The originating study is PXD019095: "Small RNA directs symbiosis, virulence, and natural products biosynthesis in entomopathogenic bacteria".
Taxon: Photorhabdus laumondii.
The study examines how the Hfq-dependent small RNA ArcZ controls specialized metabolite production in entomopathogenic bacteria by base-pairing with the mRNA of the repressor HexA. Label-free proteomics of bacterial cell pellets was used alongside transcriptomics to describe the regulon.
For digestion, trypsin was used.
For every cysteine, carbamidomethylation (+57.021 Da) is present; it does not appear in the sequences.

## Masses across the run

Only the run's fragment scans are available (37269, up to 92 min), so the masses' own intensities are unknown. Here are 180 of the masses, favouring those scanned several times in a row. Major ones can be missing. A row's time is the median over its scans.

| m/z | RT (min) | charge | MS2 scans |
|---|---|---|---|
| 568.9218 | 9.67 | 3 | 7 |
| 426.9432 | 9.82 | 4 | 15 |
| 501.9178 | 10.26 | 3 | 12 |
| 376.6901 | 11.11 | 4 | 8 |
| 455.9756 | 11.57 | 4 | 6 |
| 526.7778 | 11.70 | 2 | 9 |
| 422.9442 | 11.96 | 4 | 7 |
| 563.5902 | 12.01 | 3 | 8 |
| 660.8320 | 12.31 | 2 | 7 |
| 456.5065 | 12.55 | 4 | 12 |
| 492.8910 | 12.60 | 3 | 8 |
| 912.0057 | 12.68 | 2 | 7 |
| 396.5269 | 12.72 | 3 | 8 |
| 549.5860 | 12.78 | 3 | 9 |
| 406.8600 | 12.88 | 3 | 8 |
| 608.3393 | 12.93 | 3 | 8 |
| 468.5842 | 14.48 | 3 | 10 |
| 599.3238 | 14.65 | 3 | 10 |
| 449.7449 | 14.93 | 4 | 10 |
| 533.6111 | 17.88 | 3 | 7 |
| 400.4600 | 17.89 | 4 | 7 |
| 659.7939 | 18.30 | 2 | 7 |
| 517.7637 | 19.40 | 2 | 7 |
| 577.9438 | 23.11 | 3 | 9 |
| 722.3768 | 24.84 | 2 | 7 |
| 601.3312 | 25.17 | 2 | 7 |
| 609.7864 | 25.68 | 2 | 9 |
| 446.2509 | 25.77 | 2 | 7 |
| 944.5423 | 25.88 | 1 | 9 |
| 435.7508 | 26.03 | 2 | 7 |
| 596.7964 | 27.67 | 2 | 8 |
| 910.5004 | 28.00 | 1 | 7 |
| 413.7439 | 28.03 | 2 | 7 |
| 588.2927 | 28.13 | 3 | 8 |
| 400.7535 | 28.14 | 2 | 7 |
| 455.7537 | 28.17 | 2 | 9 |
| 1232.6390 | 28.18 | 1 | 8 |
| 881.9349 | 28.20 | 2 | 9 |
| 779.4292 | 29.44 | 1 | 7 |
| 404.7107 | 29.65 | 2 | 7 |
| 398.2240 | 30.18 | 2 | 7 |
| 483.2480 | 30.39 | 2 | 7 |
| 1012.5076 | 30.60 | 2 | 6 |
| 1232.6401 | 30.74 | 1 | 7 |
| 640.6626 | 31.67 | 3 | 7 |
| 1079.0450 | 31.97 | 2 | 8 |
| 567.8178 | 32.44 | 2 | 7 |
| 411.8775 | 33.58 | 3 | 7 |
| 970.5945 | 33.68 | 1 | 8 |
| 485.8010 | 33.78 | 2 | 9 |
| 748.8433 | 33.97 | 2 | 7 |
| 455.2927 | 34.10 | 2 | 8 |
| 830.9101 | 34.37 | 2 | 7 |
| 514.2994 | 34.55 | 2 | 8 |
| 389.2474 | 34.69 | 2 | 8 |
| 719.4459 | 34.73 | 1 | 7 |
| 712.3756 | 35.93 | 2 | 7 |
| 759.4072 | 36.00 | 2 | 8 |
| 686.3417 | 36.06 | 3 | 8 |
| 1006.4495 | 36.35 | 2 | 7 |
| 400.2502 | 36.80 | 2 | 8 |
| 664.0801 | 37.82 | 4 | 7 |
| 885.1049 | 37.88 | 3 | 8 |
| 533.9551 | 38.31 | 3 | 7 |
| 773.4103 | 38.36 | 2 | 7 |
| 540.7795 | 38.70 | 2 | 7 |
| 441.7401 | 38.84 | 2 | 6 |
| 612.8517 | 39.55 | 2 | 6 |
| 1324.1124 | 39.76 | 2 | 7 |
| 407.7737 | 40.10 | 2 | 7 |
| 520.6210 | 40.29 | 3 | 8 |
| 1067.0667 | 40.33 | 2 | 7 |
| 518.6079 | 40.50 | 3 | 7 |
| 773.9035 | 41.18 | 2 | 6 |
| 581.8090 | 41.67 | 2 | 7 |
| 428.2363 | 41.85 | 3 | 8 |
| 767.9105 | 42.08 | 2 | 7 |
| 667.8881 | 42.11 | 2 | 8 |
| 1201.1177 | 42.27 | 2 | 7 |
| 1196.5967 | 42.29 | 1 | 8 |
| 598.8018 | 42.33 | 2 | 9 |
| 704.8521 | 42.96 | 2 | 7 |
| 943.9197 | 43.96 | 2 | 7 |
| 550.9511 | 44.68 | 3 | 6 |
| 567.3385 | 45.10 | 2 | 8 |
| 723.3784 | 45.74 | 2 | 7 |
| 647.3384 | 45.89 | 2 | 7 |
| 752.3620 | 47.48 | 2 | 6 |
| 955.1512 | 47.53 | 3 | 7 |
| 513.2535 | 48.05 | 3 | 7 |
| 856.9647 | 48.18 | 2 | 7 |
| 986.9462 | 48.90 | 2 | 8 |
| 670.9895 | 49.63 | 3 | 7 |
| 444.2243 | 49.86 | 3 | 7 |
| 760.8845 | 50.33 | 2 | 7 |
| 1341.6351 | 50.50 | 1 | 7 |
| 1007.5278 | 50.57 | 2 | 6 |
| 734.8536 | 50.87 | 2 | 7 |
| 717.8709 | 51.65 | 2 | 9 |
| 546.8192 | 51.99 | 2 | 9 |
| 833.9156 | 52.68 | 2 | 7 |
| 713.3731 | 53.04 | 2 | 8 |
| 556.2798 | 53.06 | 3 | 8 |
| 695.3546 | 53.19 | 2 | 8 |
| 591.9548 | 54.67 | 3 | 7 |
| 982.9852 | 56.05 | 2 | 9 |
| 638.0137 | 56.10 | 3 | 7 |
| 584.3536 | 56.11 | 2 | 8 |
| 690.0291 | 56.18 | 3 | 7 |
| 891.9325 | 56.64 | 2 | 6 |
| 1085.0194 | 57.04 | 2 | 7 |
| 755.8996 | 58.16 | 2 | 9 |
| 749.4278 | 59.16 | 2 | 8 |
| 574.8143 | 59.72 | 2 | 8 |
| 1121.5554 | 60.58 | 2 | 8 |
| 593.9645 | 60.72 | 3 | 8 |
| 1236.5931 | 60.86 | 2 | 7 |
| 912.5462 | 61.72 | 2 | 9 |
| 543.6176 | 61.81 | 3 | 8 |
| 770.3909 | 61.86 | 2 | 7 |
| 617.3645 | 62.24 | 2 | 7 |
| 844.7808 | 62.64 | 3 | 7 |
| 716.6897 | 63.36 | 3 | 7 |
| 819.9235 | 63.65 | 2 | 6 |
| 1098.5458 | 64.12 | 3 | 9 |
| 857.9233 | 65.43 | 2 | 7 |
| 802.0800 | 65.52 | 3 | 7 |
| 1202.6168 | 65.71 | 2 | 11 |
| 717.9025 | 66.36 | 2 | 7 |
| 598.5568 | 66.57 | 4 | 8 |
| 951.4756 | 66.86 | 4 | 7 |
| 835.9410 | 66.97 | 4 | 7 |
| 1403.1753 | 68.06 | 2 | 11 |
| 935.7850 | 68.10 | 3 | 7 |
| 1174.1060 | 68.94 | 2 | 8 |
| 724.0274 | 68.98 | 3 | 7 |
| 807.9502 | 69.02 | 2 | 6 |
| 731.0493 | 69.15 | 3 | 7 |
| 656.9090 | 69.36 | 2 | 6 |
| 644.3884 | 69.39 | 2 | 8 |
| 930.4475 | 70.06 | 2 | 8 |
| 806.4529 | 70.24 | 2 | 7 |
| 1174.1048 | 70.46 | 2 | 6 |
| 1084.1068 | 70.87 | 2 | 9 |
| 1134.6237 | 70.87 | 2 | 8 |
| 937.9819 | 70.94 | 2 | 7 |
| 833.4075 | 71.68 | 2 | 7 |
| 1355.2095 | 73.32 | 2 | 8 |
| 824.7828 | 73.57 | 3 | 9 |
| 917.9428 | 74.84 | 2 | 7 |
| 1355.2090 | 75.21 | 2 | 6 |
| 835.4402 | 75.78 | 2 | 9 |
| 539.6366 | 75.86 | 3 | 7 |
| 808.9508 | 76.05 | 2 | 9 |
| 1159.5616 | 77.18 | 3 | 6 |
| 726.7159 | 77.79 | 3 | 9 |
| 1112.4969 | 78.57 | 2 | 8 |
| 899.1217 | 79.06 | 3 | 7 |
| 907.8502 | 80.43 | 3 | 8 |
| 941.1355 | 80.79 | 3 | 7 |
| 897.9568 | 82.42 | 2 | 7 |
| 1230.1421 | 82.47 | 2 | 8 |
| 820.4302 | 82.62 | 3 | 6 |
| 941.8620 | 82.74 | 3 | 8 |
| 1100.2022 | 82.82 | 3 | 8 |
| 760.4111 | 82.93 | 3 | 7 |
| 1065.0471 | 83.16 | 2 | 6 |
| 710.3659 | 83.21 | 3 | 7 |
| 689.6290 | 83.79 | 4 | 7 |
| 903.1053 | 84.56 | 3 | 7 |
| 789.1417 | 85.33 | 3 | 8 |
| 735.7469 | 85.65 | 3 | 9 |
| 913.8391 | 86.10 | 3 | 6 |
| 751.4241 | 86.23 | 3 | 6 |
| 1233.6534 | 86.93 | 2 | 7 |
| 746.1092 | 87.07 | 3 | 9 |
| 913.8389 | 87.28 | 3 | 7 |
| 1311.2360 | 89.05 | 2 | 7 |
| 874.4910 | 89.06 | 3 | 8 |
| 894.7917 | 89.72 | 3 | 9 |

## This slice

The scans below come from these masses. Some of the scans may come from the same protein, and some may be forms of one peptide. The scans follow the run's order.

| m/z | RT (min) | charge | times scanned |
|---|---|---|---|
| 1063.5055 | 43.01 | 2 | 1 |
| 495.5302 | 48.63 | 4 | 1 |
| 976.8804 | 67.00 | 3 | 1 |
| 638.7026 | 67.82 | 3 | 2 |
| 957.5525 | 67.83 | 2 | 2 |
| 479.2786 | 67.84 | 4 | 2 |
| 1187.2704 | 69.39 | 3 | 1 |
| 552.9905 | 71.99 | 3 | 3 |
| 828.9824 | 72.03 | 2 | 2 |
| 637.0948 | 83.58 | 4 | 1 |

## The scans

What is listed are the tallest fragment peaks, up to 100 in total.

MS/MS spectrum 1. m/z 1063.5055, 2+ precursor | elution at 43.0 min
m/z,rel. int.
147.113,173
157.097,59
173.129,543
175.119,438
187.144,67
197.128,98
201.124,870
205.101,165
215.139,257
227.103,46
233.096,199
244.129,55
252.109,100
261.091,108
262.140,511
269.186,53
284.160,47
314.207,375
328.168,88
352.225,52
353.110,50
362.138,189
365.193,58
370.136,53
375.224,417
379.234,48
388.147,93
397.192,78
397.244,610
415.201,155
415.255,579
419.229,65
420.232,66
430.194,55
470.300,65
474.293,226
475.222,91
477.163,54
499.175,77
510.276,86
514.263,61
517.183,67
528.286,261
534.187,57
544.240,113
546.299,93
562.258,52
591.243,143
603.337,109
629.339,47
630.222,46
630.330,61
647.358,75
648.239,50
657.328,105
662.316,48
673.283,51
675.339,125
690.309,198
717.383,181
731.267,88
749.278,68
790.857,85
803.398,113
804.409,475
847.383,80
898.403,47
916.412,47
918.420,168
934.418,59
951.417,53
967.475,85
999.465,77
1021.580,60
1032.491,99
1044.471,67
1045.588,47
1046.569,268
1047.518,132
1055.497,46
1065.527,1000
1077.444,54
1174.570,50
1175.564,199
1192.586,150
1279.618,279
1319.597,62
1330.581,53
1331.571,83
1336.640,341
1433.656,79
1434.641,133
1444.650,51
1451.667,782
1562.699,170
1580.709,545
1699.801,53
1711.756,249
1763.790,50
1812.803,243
Fragment annotation: none made
Sequence: unknown

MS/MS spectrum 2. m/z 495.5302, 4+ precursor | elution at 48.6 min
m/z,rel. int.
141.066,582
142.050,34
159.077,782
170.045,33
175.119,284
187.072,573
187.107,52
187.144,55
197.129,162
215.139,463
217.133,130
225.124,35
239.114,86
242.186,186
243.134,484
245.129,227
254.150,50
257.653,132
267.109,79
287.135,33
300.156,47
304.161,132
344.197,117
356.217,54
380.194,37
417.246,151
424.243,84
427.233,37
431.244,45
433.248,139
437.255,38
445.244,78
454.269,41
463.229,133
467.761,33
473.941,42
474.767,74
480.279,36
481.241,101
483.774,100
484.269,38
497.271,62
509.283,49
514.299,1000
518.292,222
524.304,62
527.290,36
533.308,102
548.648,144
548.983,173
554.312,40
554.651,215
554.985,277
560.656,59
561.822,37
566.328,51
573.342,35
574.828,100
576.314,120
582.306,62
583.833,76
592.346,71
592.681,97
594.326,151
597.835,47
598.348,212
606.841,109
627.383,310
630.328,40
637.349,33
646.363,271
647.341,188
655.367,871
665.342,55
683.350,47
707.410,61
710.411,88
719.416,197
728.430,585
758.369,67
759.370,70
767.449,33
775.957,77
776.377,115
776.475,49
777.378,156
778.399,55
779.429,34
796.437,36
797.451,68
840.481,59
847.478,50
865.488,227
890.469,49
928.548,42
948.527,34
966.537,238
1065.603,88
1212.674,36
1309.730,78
Fragment annotation: 175.119: y1 +R, 304.161: y2 +E, 417.246: y3 +L, 514.299: y4 +P, 257.653: y4²⁺, 627.383: y5 +L, 728.430: y6 +T, 865.488: y7 +H, 433.248: y7²⁺, 966.537: y8 +T, 483.774: y8²⁺, 1065.603: y9 +V, 533.308: y9²⁺, 1212.674: y10 +F, 606.841: y10²⁺, 1309.730: y11 +P, 655.367: y11²⁺, 719.416: y12²⁺ +K, 775.957: y13²⁺ +L, 840.481: y14²⁺ +E, 560.656: y14³⁺, 598.348: y15³⁺ +I, 187.072: b2 +GE, 300.156: b3 +I, 287.135: y2-NH3, 497.271: y4-NH3, 847.478: y7-H2O, 424.243: y7-H2O²⁺, 948.527: y8-H2O, 474.767: y8-H2O²⁺, 524.304: y9-H2O²⁺, 597.835: y10-H2O²⁺, 646.363: y11-H2O²⁺, 159.077: a2, 187.144: internal TL-CO, 197.129: internal TL-H2O, 215.139: internal TL, 217.133: internal PF-CO, 225.124: internal EI-H2O, 239.114: internal TH, 242.186: internal LK, 243.134: internal EI, 245.129: internal PF, 344.197: internal PFV, 356.217: internal IEL, 445.244: internal PFVT, 582.306: internal PFVTH, 683.350: internal PFVTHT, 484.269: y8²⁺ isotope
Sequence: GEIELKPFVTHTLPLER (almost certain, 99%)
Protein: S-(hydroxymethyl)glutathione dehydrogenase (GPY51_23135, A0A6L9JTT7)

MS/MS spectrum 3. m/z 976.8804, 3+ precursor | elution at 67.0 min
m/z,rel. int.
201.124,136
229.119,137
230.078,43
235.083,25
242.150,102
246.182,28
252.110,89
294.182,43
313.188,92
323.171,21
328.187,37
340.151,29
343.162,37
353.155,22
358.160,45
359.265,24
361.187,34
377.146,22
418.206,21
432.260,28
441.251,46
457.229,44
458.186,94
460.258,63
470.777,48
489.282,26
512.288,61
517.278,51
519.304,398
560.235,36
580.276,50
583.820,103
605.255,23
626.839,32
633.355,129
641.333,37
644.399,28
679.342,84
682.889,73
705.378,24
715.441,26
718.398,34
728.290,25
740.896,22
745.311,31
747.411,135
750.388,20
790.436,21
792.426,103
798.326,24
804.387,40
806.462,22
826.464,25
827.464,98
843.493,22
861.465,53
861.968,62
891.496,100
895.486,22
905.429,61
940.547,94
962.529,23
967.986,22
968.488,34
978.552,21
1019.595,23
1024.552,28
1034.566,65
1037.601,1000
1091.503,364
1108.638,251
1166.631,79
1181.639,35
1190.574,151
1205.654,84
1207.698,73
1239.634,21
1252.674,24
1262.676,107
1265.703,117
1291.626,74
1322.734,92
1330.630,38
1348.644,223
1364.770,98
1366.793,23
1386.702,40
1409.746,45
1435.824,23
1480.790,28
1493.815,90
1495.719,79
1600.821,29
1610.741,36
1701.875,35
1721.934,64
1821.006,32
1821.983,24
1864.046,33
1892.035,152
Fragment annotation: 246.182: y2 +VK, 359.265: y3 +L, 644.399: y6 +GEV, 715.441: y7 +A, 843.493: y8 +Q, 940.547: y9 +P, 470.777: y9²⁺, 1108.638: y11 +AP, 1207.698: y12 +V, 1322.734: y13 +D, 1435.824: y14 +I, 242.150: b3 +AAV, 313.188: b4 +A, 460.258: b5 +F, 517.278: b6 +G, 519.304: b11²⁺, 1166.631: b12 +E, 583.820: b12²⁺, 1265.703: b13 +V, 633.355: b13²⁺, 1364.770: b14 +V, 682.889: b14²⁺, 1493.815: b15 +E, 747.411: b15²⁺, 1721.934: b17 +ID, 861.465: b17²⁺, 1821.006: b18 +V, 1892.035: b19 +A, 826.464: y8-NH3, 1034.566: b21-H2O²⁺, 432.260: a5, 489.282: a6, 1864.046: a19, 201.124: internal EV-CO, 229.119: internal EV, 323.171: internal PPQ, 328.187: internal EVV, 340.151: internal EID-H2O, 358.160: internal EID, 457.229: internal EVVE, 580.276: internal PPQAGE, 861.968: b17²⁺ isotope, 1821.983: b18 isotope
Sequence: AAVAFGPGRPLEVVEIDVAPPQAGEVLVK (almost certain, 99%)
Protein: S-(hydroxymethyl)glutathione dehydrogenase (GPY51_23135, A0A6L9JTT7)

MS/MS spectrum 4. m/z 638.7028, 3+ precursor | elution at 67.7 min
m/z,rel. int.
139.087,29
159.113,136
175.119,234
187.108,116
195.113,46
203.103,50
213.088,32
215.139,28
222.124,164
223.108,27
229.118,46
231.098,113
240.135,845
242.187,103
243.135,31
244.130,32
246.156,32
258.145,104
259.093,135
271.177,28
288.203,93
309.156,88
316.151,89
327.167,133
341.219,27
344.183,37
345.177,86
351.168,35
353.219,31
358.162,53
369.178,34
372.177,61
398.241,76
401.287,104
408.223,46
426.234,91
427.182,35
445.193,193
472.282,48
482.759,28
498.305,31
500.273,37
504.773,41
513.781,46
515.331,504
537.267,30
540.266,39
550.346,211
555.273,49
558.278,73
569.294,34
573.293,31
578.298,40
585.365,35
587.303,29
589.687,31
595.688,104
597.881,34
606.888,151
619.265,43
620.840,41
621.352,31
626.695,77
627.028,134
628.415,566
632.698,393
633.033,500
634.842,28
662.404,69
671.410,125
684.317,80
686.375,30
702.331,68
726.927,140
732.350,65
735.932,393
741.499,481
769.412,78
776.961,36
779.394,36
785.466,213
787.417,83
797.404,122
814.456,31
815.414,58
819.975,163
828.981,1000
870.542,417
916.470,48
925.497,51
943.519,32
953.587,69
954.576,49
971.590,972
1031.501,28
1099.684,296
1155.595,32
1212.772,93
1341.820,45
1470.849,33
Fragment annotation: 175.119: y1 +R, 288.203: y2 +L, 401.287: y3 +L, 515.331: y4 +N, 628.415: y5 +L, 741.499: y6 +L, 870.542: y7 +E, 971.590: y8 +T, 1099.684: y9 +K, 550.346: y9²⁺, 1212.772: y10 +L, 606.888: y10²⁺, 1341.820: y11 +E, 671.410: y11²⁺, 1470.849: y12 +E, 735.932: y12²⁺, 785.466: y13²⁺ +V, 828.981: y14²⁺ +S, 595.688: y15³⁺ +K, 258.145: b2 +EK, 345.177: b3 +S, 573.293: b5 +VE, 702.331: b6 +E, 815.414: b7 +L, 943.519: b8 +K, 587.303: b10²⁺ +TE, 271.177: y2-NH3, 498.305: y4-NH3, 953.587: y8-H2O, 597.881: y10-H2O²⁺, 662.404: y11-H2O²⁺, 726.927: y12-H2O²⁺, 819.975: y14-H2O²⁺, 240.135: b2-H2O, 327.167: b3-H2O, 426.234: b4-H2O, 555.273: b5-H2O, 684.317: b6-H2O, 797.404: b7-H2O, 925.497: b8-H2O, 513.781: b9-H2O²⁺, 1155.595: b10-H2O, 578.298: b10-H2O²⁺, 634.842: b11-H2O²⁺, 787.417: a7, 632.698: precursor-H2O³⁺, 633.033: precursor-NH3³⁺, 159.113: internal SV-CO, 187.108: internal SV, 203.103: internal TE-CO, 213.088: internal TE-H2O, 215.139: internal EL-CO, 229.118: internal VE, 231.098: internal TE, 242.187: internal LK, 243.135: internal EL, 259.093: internal EE, 316.151: internal SVE, 341.219: internal LLN, 344.183: internal TEL, 358.162: internal VEE, 372.177: internal EEL, 445.193: internal SVEE, 472.282: internal ELKT, 500.273: internal EELK, 954.576: y8-H2O isotope
Sequence: EKSVEELKTELLNLLR (almost certain, 99%)
Protein: Large ribosomal subunit protein uL29 (rpmC, Q7MYF9)

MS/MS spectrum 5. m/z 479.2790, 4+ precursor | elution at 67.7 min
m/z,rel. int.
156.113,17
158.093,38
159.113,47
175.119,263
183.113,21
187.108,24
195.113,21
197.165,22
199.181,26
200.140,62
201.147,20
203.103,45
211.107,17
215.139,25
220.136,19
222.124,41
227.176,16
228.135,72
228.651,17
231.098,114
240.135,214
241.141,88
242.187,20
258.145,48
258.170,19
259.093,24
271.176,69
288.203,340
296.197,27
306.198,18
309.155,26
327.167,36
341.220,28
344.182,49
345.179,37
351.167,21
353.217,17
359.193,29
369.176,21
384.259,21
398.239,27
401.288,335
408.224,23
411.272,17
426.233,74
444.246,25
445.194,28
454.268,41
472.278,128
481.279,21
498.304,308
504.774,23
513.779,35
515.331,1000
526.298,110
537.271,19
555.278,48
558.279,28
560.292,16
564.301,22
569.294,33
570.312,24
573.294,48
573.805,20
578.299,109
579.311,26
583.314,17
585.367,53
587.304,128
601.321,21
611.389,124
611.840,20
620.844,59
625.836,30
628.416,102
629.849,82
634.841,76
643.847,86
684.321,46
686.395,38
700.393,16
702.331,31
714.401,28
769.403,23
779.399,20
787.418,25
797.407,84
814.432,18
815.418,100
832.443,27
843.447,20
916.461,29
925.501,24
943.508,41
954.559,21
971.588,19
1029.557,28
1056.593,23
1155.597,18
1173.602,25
The same neutral mass as scan 4, in a different charge state and at about the same time. Recurring here: scan 4's b8, b10²⁺, y1, y2, y3, y4, y5 and y8.
Fragment annotation: 175.119: y1 +R, 288.203: y2 +L, 401.288: y3 +L, 201.147: y3²⁺, 515.331: y4 +N, 258.170: y4²⁺, 628.416: y5 +L, 971.588: y8 +TEL, 258.145: b2 +EK, 345.179: b3 +S, 444.246: b4 +V, 573.294: b5 +E, 702.331: b6 +E, 815.418: b7 +L, 943.508: b8 +K, 1173.602: b10 +TE, 587.304: b10²⁺, 643.847: b11²⁺ +L, 700.393: b12²⁺ +L, 158.093: y1-NH3, 271.176: y2-NH3, 384.259: y3-NH3, 498.304: y4-NH3, 611.389: y5-NH3, 306.198: y5-NH3²⁺, 954.559: y8-NH3, 240.135: b2-H2O, 327.167: b3-H2O, 426.233: b4-H2O, 555.278: b5-H2O, 684.321: b6-H2O, 797.407: b7-H2O, 925.501: b8-H2O, 513.779: b9-H2O²⁺, 1155.597: b10-H2O, 578.299: b10-H2O²⁺, 634.841: b11-H2O²⁺, 787.418: a7, 159.113: internal SV-CO, 187.108: internal SV, 199.181: internal LL-CO, 200.140: internal LN-CO, 203.103: internal TE-CO, 227.176: internal LL, 228.135: internal LN, 231.098: internal TE, 242.187: internal LK, 259.093: internal EE, 341.220: internal LLN, 344.182: internal TEL, 359.193: internal KTE, 445.194: internal SVEE, 472.278: internal ELKT, 241.141: b2-H2O isotope
Sequence: EKSVEELKTELLNLLR (almost certain, 99%)
Protein: Large ribosomal subunit protein uL29 (rpmC, Q7MYF9)

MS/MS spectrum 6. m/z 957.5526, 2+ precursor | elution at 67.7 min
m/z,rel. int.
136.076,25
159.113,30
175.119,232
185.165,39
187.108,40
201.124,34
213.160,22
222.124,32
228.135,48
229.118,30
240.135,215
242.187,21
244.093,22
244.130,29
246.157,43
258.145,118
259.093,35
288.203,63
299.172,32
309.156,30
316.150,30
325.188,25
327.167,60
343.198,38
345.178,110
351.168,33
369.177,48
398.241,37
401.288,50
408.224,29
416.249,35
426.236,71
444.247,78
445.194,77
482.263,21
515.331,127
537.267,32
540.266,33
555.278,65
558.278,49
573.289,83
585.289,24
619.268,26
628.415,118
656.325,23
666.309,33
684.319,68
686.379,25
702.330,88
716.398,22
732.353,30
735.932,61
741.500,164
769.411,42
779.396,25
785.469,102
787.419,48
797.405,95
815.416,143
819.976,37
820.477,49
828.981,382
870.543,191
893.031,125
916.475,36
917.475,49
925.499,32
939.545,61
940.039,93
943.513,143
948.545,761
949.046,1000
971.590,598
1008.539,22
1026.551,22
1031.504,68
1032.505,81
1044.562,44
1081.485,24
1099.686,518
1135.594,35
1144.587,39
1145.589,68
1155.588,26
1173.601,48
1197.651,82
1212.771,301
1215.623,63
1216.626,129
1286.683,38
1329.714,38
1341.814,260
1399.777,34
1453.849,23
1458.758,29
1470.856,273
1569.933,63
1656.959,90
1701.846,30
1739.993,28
Same neutral mass as scan 5, at another charge and at about the same time. Shared peaks include that scan's b8, b10, y1, y2, y3, y4, y5 and y8.
Fragment annotation: 175.119: y1 +R, 288.203: y2 +L, 401.288: y3 +L, 515.331: y4 +N, 628.415: y5 +L, 741.500: y6 +L, 870.543: y7 +E, 971.590: y8 +T, 1099.686: y9 +K, 1212.771: y10 +L, 1341.814: y11 +E, 1470.856: y12 +E, 735.932: y12²⁺, 1569.933: y13 +V, 785.469: y13²⁺, 1656.959: y14 +S, 828.981: y14²⁺, 893.031: y15²⁺ +K, 258.145: b2 +EK, 345.178: b3 +S, 444.247: b4 +V, 573.289: b5 +E, 702.330: b6 +E, 815.416: b7 +L, 943.513: b8 +K, 1044.562: b9 +T, 1173.601: b10 +E, 1286.683: b11 +L, 1399.777: b12 +L, 1739.993: b15 +NLL, 819.976: y14-H2O²⁺, 240.135: b2-H2O, 327.167: b3-H2O, 426.236: b4-H2O, 555.278: b5-H2O, 684.319: b6-H2O, 797.405: b7-H2O, 925.499: b8-H2O, 1026.551: b9-H2O, 1155.588: b10-H2O, 416.249: a4, 787.419: a7, 948.545: precursor-H2O²⁺, 949.046: precursor-NH3²⁺, 159.113: internal SV-CO, 187.108: internal SV, 201.124: internal VE-CO, 228.135: internal LN, 229.118: internal VE, 242.187: internal LK, 259.093: internal EE, 316.150: internal SVE, 445.194: internal SVEE, 820.477: y14-H2O²⁺ isotope
Sequence: EKSVEELKTELLNLLR (almost certain, 99%)
Protein: Large ribosomal subunit protein uL29 (rpmC, Q7MYF9)

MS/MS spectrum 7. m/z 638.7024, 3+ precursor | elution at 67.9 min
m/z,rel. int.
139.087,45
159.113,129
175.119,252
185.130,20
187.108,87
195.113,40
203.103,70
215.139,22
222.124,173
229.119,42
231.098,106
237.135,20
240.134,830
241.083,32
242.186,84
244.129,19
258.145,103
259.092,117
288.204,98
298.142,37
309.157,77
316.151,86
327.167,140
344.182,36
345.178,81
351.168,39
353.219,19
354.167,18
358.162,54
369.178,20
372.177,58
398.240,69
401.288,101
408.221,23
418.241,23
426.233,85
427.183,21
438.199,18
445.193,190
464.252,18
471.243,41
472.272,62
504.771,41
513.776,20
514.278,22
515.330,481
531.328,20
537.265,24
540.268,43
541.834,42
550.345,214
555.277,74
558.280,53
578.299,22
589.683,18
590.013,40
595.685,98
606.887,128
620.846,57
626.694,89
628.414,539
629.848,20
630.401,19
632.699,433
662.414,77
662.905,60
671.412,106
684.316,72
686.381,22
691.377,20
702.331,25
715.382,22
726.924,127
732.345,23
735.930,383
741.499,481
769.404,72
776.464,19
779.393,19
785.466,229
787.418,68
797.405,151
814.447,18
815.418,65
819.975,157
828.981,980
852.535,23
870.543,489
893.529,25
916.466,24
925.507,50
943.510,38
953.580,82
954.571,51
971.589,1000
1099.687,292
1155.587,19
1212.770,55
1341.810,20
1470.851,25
The same precursor as scan 4 and at about the same time. Shared peaks include scan 4's y10²⁺, y11, y11²⁺, y12, y12²⁺, y13²⁺, y14²⁺ and y15³⁺.
Fragment annotation: 175.119: y1 +R, 288.204: y2 +L, 401.288: y3 +L, 515.330: y4 +N, 628.414: y5 +L, 741.499: y6 +L, 870.543: y7 +E, 971.589: y8 +T, 1099.687: y9 +K, 550.345: y9²⁺, 1212.770: y10 +L, 606.887: y10²⁺, 1341.810: y11 +E, 671.412: y11²⁺, 1470.851: y12 +E, 735.930: y12²⁺, 785.466: y13²⁺ +V, 828.981: y14²⁺ +S, 595.685: y15³⁺ +K, 258.145: b2 +EK, 345.178: b3 +S, 702.331: b6 +VEE, 815.418: b7 +L, 943.510: b8 +K, 852.535: y7-H2O, 953.580: y8-H2O, 954.571: y8-NH3, 541.834: y9-NH3²⁺, 726.924: y12-H2O²⁺, 776.464: y13-H2O²⁺, 819.975: y14-H2O²⁺, 240.134: b2-H2O, 327.167: b3-H2O, 426.233: b4-H2O, 555.277: b5-H2O, 684.316: b6-H2O, 797.405: b7-H2O, 925.507: b8-H2O, 513.776: b9-H2O²⁺, 1155.587: b10-H2O, 578.299: b10-H2O²⁺, 691.377: b12-H2O²⁺, 787.418: a7, 632.699: precursor-H2O³⁺, 159.113: internal SV-CO, 187.108: internal SV, 203.103: internal TE-CO, 229.119: internal VE, 231.098: internal TE, 241.083: internal EE-H2O, 242.186: internal LK, 259.092: internal EE, 298.142: internal SVE-H2O, 316.151: internal SVE, 344.182: internal TEL, 354.167: internal EEL-H2O, 358.162: internal VEE, 372.177: internal EEL, 445.193: internal SVEE, 471.243: internal VEEL, 472.272: internal ELKT, 514.278: b9-H2O²⁺ isotope
Sequence: EKSVEELKTELLNLLR (almost certain, 99%)
Protein: Large ribosomal subunit protein uL29 (rpmC, Q7MYF9)

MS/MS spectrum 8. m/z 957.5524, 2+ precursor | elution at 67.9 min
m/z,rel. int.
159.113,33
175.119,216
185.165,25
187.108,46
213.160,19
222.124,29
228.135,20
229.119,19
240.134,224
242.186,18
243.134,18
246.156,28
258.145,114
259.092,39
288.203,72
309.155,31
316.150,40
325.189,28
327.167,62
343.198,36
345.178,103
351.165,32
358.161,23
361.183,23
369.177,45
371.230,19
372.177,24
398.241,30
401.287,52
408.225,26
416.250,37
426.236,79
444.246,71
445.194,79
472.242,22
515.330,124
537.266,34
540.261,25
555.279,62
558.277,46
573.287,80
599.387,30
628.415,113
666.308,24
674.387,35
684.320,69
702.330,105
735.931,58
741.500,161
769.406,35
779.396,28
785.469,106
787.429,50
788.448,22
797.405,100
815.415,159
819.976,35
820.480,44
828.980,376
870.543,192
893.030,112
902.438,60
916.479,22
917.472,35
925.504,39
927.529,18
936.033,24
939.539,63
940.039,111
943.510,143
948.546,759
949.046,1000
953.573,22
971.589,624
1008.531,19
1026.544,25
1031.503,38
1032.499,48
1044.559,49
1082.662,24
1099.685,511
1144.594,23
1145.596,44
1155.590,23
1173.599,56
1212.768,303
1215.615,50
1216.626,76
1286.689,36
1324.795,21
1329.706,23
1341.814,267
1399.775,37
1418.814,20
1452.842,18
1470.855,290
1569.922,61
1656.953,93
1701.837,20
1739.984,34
The same precursor as scan 6 and at about the same time. Recurring here: that scan's y11, y12, y12²⁺, y13, y13²⁺, y14, y14²⁺ and y15²⁺.
Fragment annotation: 175.119: y1 +R, 288.203: y2 +L, 401.287: y3 +L, 515.330: y4 +N, 628.415: y5 +L, 741.500: y6 +L, 870.543: y7 +E, 971.589: y8 +T, 1099.685: y9 +K, 1212.768: y10 +L, 1341.814: y11 +E, 1470.855: y12 +E, 735.931: y12²⁺, 1569.922: y13 +V, 785.469: y13²⁺, 1656.953: y14 +S, 828.980: y14²⁺, 893.030: y15²⁺ +K, 258.145: b2 +EK, 345.178: b3 +S, 444.246: b4 +V, 573.287: b5 +E, 702.330: b6 +E, 815.415: b7 +L, 943.510: b8 +K, 1044.559: b9 +T, 1173.599: b10 +E, 1286.689: b11 +L, 1399.775: b12 +L, 1739.984: b15 +NLL, 953.573: y8-H2O, 1082.662: y9-NH3, 1324.795: y11-NH3, 1452.842: y12-H2O, 819.976: y14-H2O²⁺, 240.134: b2-H2O, 327.167: b3-H2O, 426.236: b4-H2O, 555.279: b5-H2O, 684.320: b6-H2O, 797.405: b7-H2O, 925.504: b8-H2O, 1026.544: b9-H2O, 1155.590: b10-H2O, 416.250: a4, 787.429: a7, 1145.596: a10, 948.546: precursor-H2O²⁺, 949.046: precursor-NH3²⁺, 159.113: internal SV-CO, 187.108: internal SV, 228.135: internal LN, 229.119: internal VE, 242.186: internal LK, 243.134: internal EL, 259.092: internal EE, 316.150: internal SVE, 358.161: internal VEE, 371.230: internal ELK, 372.177: internal EEL, 445.194: internal SVEE, 820.480: y14-H2O²⁺ isotope
Sequence: EKSVEELKTELLNLLR (almost certain, 99%)
Protein: Large ribosomal subunit protein uL29 (rpmC, Q7MYF9)

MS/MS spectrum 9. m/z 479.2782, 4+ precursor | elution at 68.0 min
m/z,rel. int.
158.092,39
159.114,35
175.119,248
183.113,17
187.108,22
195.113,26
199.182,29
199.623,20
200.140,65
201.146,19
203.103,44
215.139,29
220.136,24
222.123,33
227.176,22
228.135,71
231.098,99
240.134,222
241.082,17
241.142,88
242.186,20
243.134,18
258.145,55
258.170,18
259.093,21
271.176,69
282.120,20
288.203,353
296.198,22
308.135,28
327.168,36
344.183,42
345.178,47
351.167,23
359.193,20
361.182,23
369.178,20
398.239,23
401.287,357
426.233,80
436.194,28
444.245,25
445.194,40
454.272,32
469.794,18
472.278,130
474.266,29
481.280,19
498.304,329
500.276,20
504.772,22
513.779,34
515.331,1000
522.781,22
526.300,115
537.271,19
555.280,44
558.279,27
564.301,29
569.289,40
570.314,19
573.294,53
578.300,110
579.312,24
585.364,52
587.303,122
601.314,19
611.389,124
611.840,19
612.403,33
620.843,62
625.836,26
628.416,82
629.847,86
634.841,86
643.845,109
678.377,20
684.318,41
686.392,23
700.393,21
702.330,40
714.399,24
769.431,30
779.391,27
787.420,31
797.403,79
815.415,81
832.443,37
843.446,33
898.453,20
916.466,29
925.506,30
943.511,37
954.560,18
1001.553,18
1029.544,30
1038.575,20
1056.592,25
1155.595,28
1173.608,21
Same neutral mass as scan 7, in a different charge state and at about the same time. The peaks in common include scan 7's b6, b7, b8, y1, y2, y3, y4 and y5.
Fragment annotation: 175.119: y1 +R, 288.203: y2 +L, 401.287: y3 +L, 201.146: y3²⁺, 515.331: y4 +N, 258.170: y4²⁺, 628.416: y5 +L, 258.145: b2 +EK, 345.178: b3 +S, 444.245: b4 +V, 573.294: b5 +E, 702.330: b6 +E, 815.415: b7 +L, 943.511: b8 +K, 522.781: b9²⁺ +T, 1173.608: b10 +E, 587.303: b10²⁺, 643.845: b11²⁺ +L, 700.393: b12²⁺ +L, 158.092: y1-NH3, 271.176: y2-NH3, 498.304: y4-NH3, 611.389: y5-NH3, 954.560: y8-NH3, 240.134: b2-H2O, 327.168: b3-H2O, 426.233: b4-H2O, 555.280: b5-H2O, 684.318: b6-H2O, 797.403: b7-H2O, 925.506: b8-H2O, 513.779: b9-H2O²⁺, 1155.595: b10-H2O, 578.300: b10-H2O²⁺, 634.841: b11-H2O²⁺, 787.420: a7, 159.114: internal SV-CO, 187.108: internal SV, 199.182: internal LL-CO, 200.140: internal LN-CO, 203.103: internal TE-CO, 215.139: internal EL-CO, 227.176: internal LL, 228.135: internal LN, 231.098: internal TE, 241.082: internal EE-H2O, 242.186: internal LK, 243.134: internal EL, 259.093: internal EE, 344.183: internal TEL, 359.193: internal KTE, 445.194: internal SVEE, 472.278: internal ELKT, 500.276: internal EELK, 241.142: b2-H2O isotope, 612.403: y5-NH3 isotope
Sequence: EKSVEELKTELLNLLR (almost certain, 99%)
Protein: Large ribosomal subunit protein uL29 (rpmC, Q7MYF9)

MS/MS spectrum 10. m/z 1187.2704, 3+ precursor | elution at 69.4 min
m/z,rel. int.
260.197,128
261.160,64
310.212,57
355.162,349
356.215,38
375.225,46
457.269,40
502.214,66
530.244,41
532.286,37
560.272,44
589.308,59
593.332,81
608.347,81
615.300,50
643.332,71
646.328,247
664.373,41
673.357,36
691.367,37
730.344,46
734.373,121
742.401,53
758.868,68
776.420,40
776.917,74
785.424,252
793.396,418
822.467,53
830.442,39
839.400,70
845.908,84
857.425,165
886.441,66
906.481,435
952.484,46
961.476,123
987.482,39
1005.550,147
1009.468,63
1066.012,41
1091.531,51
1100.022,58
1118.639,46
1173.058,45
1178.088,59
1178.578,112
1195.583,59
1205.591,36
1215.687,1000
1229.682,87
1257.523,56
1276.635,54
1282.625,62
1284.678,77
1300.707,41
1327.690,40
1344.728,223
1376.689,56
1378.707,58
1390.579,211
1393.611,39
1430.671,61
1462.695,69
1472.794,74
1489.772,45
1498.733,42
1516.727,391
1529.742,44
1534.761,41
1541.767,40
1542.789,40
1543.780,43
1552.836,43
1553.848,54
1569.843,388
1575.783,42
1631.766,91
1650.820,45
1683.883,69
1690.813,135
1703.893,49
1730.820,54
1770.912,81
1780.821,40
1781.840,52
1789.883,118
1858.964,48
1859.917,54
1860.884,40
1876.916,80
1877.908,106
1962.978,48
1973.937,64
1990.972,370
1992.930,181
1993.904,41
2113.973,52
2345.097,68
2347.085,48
Fragment annotation: 532.286: y5, 589.308: y6 +G, 646.328: y7 +G, 793.396: y8 +F, 906.481: y9 +I, 1005.550: y10 +V, 1118.639: y11 +L, 1215.687: y12 +P, 608.347: y12²⁺, 1344.728: y13 +E, 1472.794: y14 +Q, 1569.843: y15 +P, 785.424: y15²⁺, 1683.883: y16 +N, 1770.912: y17 +S, 261.160: b2 +IF, 961.476: b9, 1205.591: b11 +PF, 1276.635: b12 +A, 1462.695: b14 +GE, 1575.783: b15 +L, 1690.813: b16 +D, 845.908: b16²⁺, 1789.883: b17 +V, 1876.916: b18 +S, 1990.972: b19 +N, 2345.097: b22 +PQE, 1173.058: b22²⁺, 776.420: y15-H2O²⁺, 776.917: y15-NH3²⁺, 886.441: b17-H2O²⁺, 1973.937: b19-NH3, 1100.022: b21-NH3²⁺, 1534.761: b30-NH3²⁺, 1962.978: a19, 310.212: internal PLV, 355.162: internal PQE, 664.373: internal PQEPLV, 1877.908: b18 isotope
Sequence: IFSDGDAVRPFAGELDVSNPQEPLVIFGGGNVSR (almost certain, 99%)
Protein: Uncharacterized protein (GPY51_00525, A0A6L9JHG4)

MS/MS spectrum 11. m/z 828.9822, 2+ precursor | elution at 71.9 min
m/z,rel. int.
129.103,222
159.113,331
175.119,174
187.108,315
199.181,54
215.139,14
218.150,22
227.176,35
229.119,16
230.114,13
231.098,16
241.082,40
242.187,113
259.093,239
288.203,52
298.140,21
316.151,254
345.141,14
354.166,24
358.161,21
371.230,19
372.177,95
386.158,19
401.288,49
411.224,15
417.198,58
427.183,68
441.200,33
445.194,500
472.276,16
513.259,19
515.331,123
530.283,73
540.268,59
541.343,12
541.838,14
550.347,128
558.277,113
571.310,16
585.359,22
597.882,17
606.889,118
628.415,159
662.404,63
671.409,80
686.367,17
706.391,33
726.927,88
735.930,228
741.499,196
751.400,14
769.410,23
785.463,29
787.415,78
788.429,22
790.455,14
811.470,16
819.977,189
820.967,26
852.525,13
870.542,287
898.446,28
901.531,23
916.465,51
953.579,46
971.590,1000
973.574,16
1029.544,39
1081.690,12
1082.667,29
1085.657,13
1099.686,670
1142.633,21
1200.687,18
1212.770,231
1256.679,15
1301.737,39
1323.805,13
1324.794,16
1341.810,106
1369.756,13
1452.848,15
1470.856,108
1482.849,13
Relative to scan 9, the neutral mass is about 257.13 Da lighter. Shared peaks include scan 9's y1, y2, y3, y4 and y5. Moved by the same mass: that scan's b4 to 187.108 (b2 here), b6 to 445.194 (b4 here), b7 to 558.277 (b5 here), b8 to 686.367 (b6 here), b10 to 916.465 (b8 here).
Fragment annotation: 175.119: y1 +R, 288.203: y2 +L, 401.288: y3 +L, 515.331: y4 +N, 628.415: y5 +L, 741.499: y6 +L, 870.542: y7 +E, 971.590: y8 +T, 1099.686: y9 +K, 550.347: y9²⁺, 1212.770: y10 +L, 606.889: y10²⁺, 1341.810: y11 +E, 671.409: y11²⁺, 1470.856: y12 +E, 735.930: y12²⁺, 785.463: y13²⁺ +V, 187.108: b2 +SV, 316.151: b3 +E, 445.194: b4 +E, 558.277: b5 +L, 686.367: b6 +K, 787.415: b7 +T, 916.465: b8 +E, 1029.544: b9 +L, 1142.633: b10 +L, 1256.679: b11 +N, 1369.756: b12 +L, 1482.849: b13 +L, 852.525: y7-H2O, 953.579: y8-H2O, 1082.667: y9-NH3, 541.343: y9-H2O²⁺, 541.838: y9-NH3²⁺, 597.882: y10-H2O²⁺, 1323.805: y11-H2O, 1324.794: y11-NH3, 662.404: y11-H2O²⁺, 1452.848: y12-H2O, 726.927: y12-H2O²⁺, 298.140: b3-H2O, 427.183: b4-H2O, 540.268: b5-H2O, 769.410: b7-H2O, 898.446: b8-H2O, 159.113: a2, 417.198: a4, 530.283: a5, 819.977: precursor-H2O²⁺, 229.119: internal VE, 231.098: internal TE, 241.082: internal EE-H2O, 242.187: internal LK, 259.093: internal EE, 354.166: internal EEL-H2O, 358.161: internal VEE, 371.230: internal ELK, 372.177: internal EEL, 472.276: internal ELKT, 788.429: b7 isotope
Sequence: SVEELKTELLNLLR (almost certain, 99%)
Protein: Large ribosomal subunit protein uL29 (rpmC, Q7MYF9)
Probably mixed in: LIQTDLANTLELIAK/2 at m/z 828.48, with 218.150: y2, 227.176: b2, 571.310: b5, 901.531: y8, 1085.657: y10, 1200.687: y11, 1301.737: y12

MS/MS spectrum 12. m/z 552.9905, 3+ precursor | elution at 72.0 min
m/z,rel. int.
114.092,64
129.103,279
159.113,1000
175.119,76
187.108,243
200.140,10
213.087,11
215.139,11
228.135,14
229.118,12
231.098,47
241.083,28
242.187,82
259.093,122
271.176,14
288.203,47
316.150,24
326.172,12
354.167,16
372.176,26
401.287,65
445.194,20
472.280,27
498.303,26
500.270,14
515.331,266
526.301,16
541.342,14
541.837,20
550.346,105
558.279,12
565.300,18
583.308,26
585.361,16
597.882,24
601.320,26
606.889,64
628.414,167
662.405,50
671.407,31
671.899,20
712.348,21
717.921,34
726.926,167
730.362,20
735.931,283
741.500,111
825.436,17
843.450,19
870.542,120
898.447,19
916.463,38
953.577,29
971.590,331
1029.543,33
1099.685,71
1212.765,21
Same neutral mass as scan 11, in a different charge state and at about the same time. Recurring here: that scan's y7, y8, y9, y9²⁺, y10, y10²⁺, y11²⁺ and y12²⁺.
Fragment annotation: 175.119: y1 +R, 288.203: y2 +L, 401.287: y3 +L, 515.331: y4 +N, 628.414: y5 +L, 741.500: y6 +L, 870.542: y7 +E, 971.590: y8 +T, 1099.685: y9 +K, 550.346: y9²⁺, 1212.765: y10 +L, 606.889: y10²⁺, 671.407: y11²⁺ +E, 735.931: y12²⁺ +E, 187.108: b2 +SV, 316.150: b3 +E, 445.194: b4 +E, 558.279: b5 +L, 916.463: b8 +KTE, 1029.543: b9 +L, 271.176: y2-NH3, 498.303: y4-NH3, 953.577: y8-H2O, 541.342: y9-H2O²⁺, 541.837: y9-NH3²⁺, 597.882: y10-H2O²⁺, 662.405: y11-H2O²⁺, 726.926: y12-H2O²⁺, 898.447: b8-H2O, 159.113: a2, 200.140: internal LN-CO, 213.087: internal TE-H2O, 228.135: internal LN, 229.118: internal VE, 231.098: internal TE, 241.083: internal EE-H2O, 242.187: internal LK, 259.093: internal EE, 354.167: internal EEL-H2O, 372.176: internal EEL, 472.280: internal ELKT, 500.270: internal EELK, 671.899: y11²⁺ isotope
Sequence: SVEELKTELLNLLR (almost certain, 99%)
Protein: Large ribosomal subunit protein uL29 (rpmC, Q7MYF9)

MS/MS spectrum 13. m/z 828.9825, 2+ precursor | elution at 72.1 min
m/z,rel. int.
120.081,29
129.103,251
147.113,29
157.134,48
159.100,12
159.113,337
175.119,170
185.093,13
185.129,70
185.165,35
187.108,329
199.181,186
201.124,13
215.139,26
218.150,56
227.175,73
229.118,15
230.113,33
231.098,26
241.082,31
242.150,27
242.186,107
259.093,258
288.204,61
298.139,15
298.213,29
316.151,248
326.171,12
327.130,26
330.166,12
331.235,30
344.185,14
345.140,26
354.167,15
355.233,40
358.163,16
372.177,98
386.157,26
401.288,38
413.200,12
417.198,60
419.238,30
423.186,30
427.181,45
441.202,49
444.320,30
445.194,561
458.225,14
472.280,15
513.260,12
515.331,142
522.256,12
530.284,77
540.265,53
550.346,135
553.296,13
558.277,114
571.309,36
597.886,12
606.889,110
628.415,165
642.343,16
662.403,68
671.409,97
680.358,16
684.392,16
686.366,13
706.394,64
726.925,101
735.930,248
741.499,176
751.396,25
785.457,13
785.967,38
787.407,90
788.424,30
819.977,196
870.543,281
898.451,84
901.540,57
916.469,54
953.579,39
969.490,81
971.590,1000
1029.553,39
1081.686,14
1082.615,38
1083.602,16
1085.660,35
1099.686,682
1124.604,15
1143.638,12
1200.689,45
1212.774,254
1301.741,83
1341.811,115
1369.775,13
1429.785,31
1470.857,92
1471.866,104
The same precursor as scan 11 and at about the same time. Recurring here: scan 11's y9, y9²⁺, y10, y10²⁺, y11, y11²⁺, y12 and y12²⁺.
Fragment annotation: 175.119: y1 +R, 288.204: y2 +L, 401.288: y3 +L, 515.331: y4 +N, 628.415: y5 +L, 741.499: y6 +L, 870.543: y7 +E, 971.590: y8 +T, 1099.686: y9 +K, 550.346: y9²⁺, 1212.774: y10 +L, 606.889: y10²⁺, 1341.811: y11 +E, 671.409: y11²⁺, 1470.857: y12 +E, 735.930: y12²⁺, 187.108: b2 +SV, 316.151: b3 +E, 445.194: b4 +E, 558.277: b5 +L, 916.469: b8 +KTE, 1029.553: b9 +L, 953.579: y8-H2O, 597.886: y10-H2O²⁺, 662.403: y11-H2O²⁺, 726.925: y12-H2O²⁺, 298.139: b3-H2O, 427.181: b4-H2O, 540.265: b5-H2O, 898.451: b8-H2O, 159.113: a2, 417.198: a4, 530.284: a5, 819.977: precursor-H2O²⁺, 201.124: internal VE-CO, 229.118: internal VE, 231.098: internal TE, 241.082: internal EE-H2O, 242.186: internal LK, 259.093: internal EE, 326.171: internal TEL-H2O, 344.185: internal TEL, 354.167: internal EEL-H2O, 358.163: internal VEE, 372.177: internal EEL, 472.280: internal ELKT, 1471.866: y12 isotope
Sequence: SVEELKTELLNLLR (almost certain, 99%)
Protein: Large ribosomal subunit protein uL29 (rpmC, Q7MYF9)
Probably mixed in: LIQTDLANTLELIAK/2 at m/z 828.48, with 147.113: y1, 218.150: y2, 227.175: b2, 331.235: y3, 355.233: b3, 444.320: y4, 571.309: b5, 684.392: b6, 901.540: y8, 1083.602: b10, 1085.660: y10, 1200.689: y11, 1301.741: y12, 1429.785: y13

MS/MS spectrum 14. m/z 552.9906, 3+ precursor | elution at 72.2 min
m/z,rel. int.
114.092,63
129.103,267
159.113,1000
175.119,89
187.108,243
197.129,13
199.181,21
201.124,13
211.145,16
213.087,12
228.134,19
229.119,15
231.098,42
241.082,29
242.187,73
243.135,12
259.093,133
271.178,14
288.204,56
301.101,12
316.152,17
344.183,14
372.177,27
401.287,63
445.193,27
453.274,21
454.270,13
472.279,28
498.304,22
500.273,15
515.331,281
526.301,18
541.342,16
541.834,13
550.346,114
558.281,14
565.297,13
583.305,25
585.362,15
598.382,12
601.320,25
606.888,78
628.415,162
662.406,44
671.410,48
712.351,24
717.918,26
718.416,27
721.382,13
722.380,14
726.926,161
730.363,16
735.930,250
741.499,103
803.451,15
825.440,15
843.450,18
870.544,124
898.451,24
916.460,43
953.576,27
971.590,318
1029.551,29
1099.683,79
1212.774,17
The same neutral mass as scan 11, in a different charge state and at about the same time. Shared peaks include scan 11's y7, y8, y9, y9²⁺, y10, y10²⁺, y11²⁺ and y12²⁺.
Fragment annotation: 175.119: y1 +R, 288.204: y2 +L, 401.287: y3 +L, 515.331: y4 +N, 628.415: y5 +L, 741.499: y6 +L, 870.544: y7 +E, 971.590: y8 +T, 1099.683: y9 +K, 550.346: y9²⁺, 1212.774: y10 +L, 606.888: y10²⁺, 671.410: y11²⁺ +E, 735.930: y12²⁺ +E, 187.108: b2 +SV, 316.152: b3 +E, 445.193: b4 +E, 558.281: b5 +L, 916.460: b8 +KTE, 1029.551: b9 +L, 271.178: y2-NH3, 498.304: y4-NH3, 953.576: y8-H2O, 541.342: y9-H2O²⁺, 541.834: y9-NH3²⁺, 662.406: y11-H2O²⁺, 726.926: y12-H2O²⁺, 898.451: b8-H2O, 159.113: a2, 201.124: internal VE-CO, 213.087: internal TE-H2O, 228.134: internal LN, 229.119: internal VE, 231.098: internal TE, 241.082: internal EE-H2O, 242.187: internal LK, 243.135: internal EL, 259.093: internal EE, 344.183: internal TEL, 372.177: internal EEL, 472.279: internal ELKT, 500.273: internal EELK
Sequence: SVEELKTELLNLLR (almost certain, 99%)
Protein: Large ribosomal subunit protein uL29 (rpmC, Q7MYF9)

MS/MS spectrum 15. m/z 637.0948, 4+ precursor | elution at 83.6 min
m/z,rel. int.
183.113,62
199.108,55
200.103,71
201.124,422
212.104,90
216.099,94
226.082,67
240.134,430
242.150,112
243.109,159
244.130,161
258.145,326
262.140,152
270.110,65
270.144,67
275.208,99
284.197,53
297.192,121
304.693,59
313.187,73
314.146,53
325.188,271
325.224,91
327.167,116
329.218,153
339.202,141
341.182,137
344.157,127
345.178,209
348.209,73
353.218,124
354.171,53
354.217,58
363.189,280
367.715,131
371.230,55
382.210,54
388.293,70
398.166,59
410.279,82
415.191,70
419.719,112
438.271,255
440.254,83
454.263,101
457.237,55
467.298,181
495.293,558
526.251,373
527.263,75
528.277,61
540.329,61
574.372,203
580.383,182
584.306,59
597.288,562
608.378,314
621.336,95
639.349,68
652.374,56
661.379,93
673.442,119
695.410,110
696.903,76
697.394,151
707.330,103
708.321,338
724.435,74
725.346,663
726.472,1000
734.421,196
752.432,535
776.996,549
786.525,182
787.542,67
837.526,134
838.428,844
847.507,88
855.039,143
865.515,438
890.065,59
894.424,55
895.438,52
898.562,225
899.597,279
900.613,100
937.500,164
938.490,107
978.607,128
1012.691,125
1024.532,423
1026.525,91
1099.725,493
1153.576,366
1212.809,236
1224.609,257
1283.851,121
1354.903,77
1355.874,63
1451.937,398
Fragment annotation: none made
Sequence: unassigned

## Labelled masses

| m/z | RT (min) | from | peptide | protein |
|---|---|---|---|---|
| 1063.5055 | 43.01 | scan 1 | unlabelled | - |
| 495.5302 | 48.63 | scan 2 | GEIELKPFVTHTLPLER | S-(hydroxymethyl)glutathione dehydrogenase (A0A6L9JTT7) |
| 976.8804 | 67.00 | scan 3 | AAVAFGPGRPLEVVEIDVAPPQAGEVLVK | S-(hydroxymethyl)glutathione dehydrogenase (A0A6L9JTT7) |
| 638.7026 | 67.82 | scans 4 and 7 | EKSVEELKTELLNLLR | rpmC |
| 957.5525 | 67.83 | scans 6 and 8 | EKSVEELKTELLNLLR | rpmC |
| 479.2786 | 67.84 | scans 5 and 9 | EKSVEELKTELLNLLR | rpmC |
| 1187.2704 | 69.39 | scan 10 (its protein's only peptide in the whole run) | IFSDGDAVRPFAGELDVSNPQEPLVIFGGGNVSR | Uncharacterized protein (A0A6L9JHG4) (rests on one peptide) |
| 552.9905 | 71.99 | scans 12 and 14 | SVEELKTELLNLLR | rpmC |
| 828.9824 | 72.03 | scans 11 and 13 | SVEELKTELLNLLR | rpmC |
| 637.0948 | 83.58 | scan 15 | unlabelled | - |

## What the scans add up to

- Scans 2 and 3: 2 peptides of S-(hydroxymethyl)glutathione dehydrogenase (GPY51_23135, A0A6L9JTT7). These scans cover residues 5-33 and 333-349 of its 369 residues.
- Scans 4, 5, 6, 7, 8, 9, 11, 12, 13 and 14: 2 peptides of Large ribosomal subunit protein uL29 (rpmC, Q7MYF9). These scans cover residues 8-23 of its 63 residues.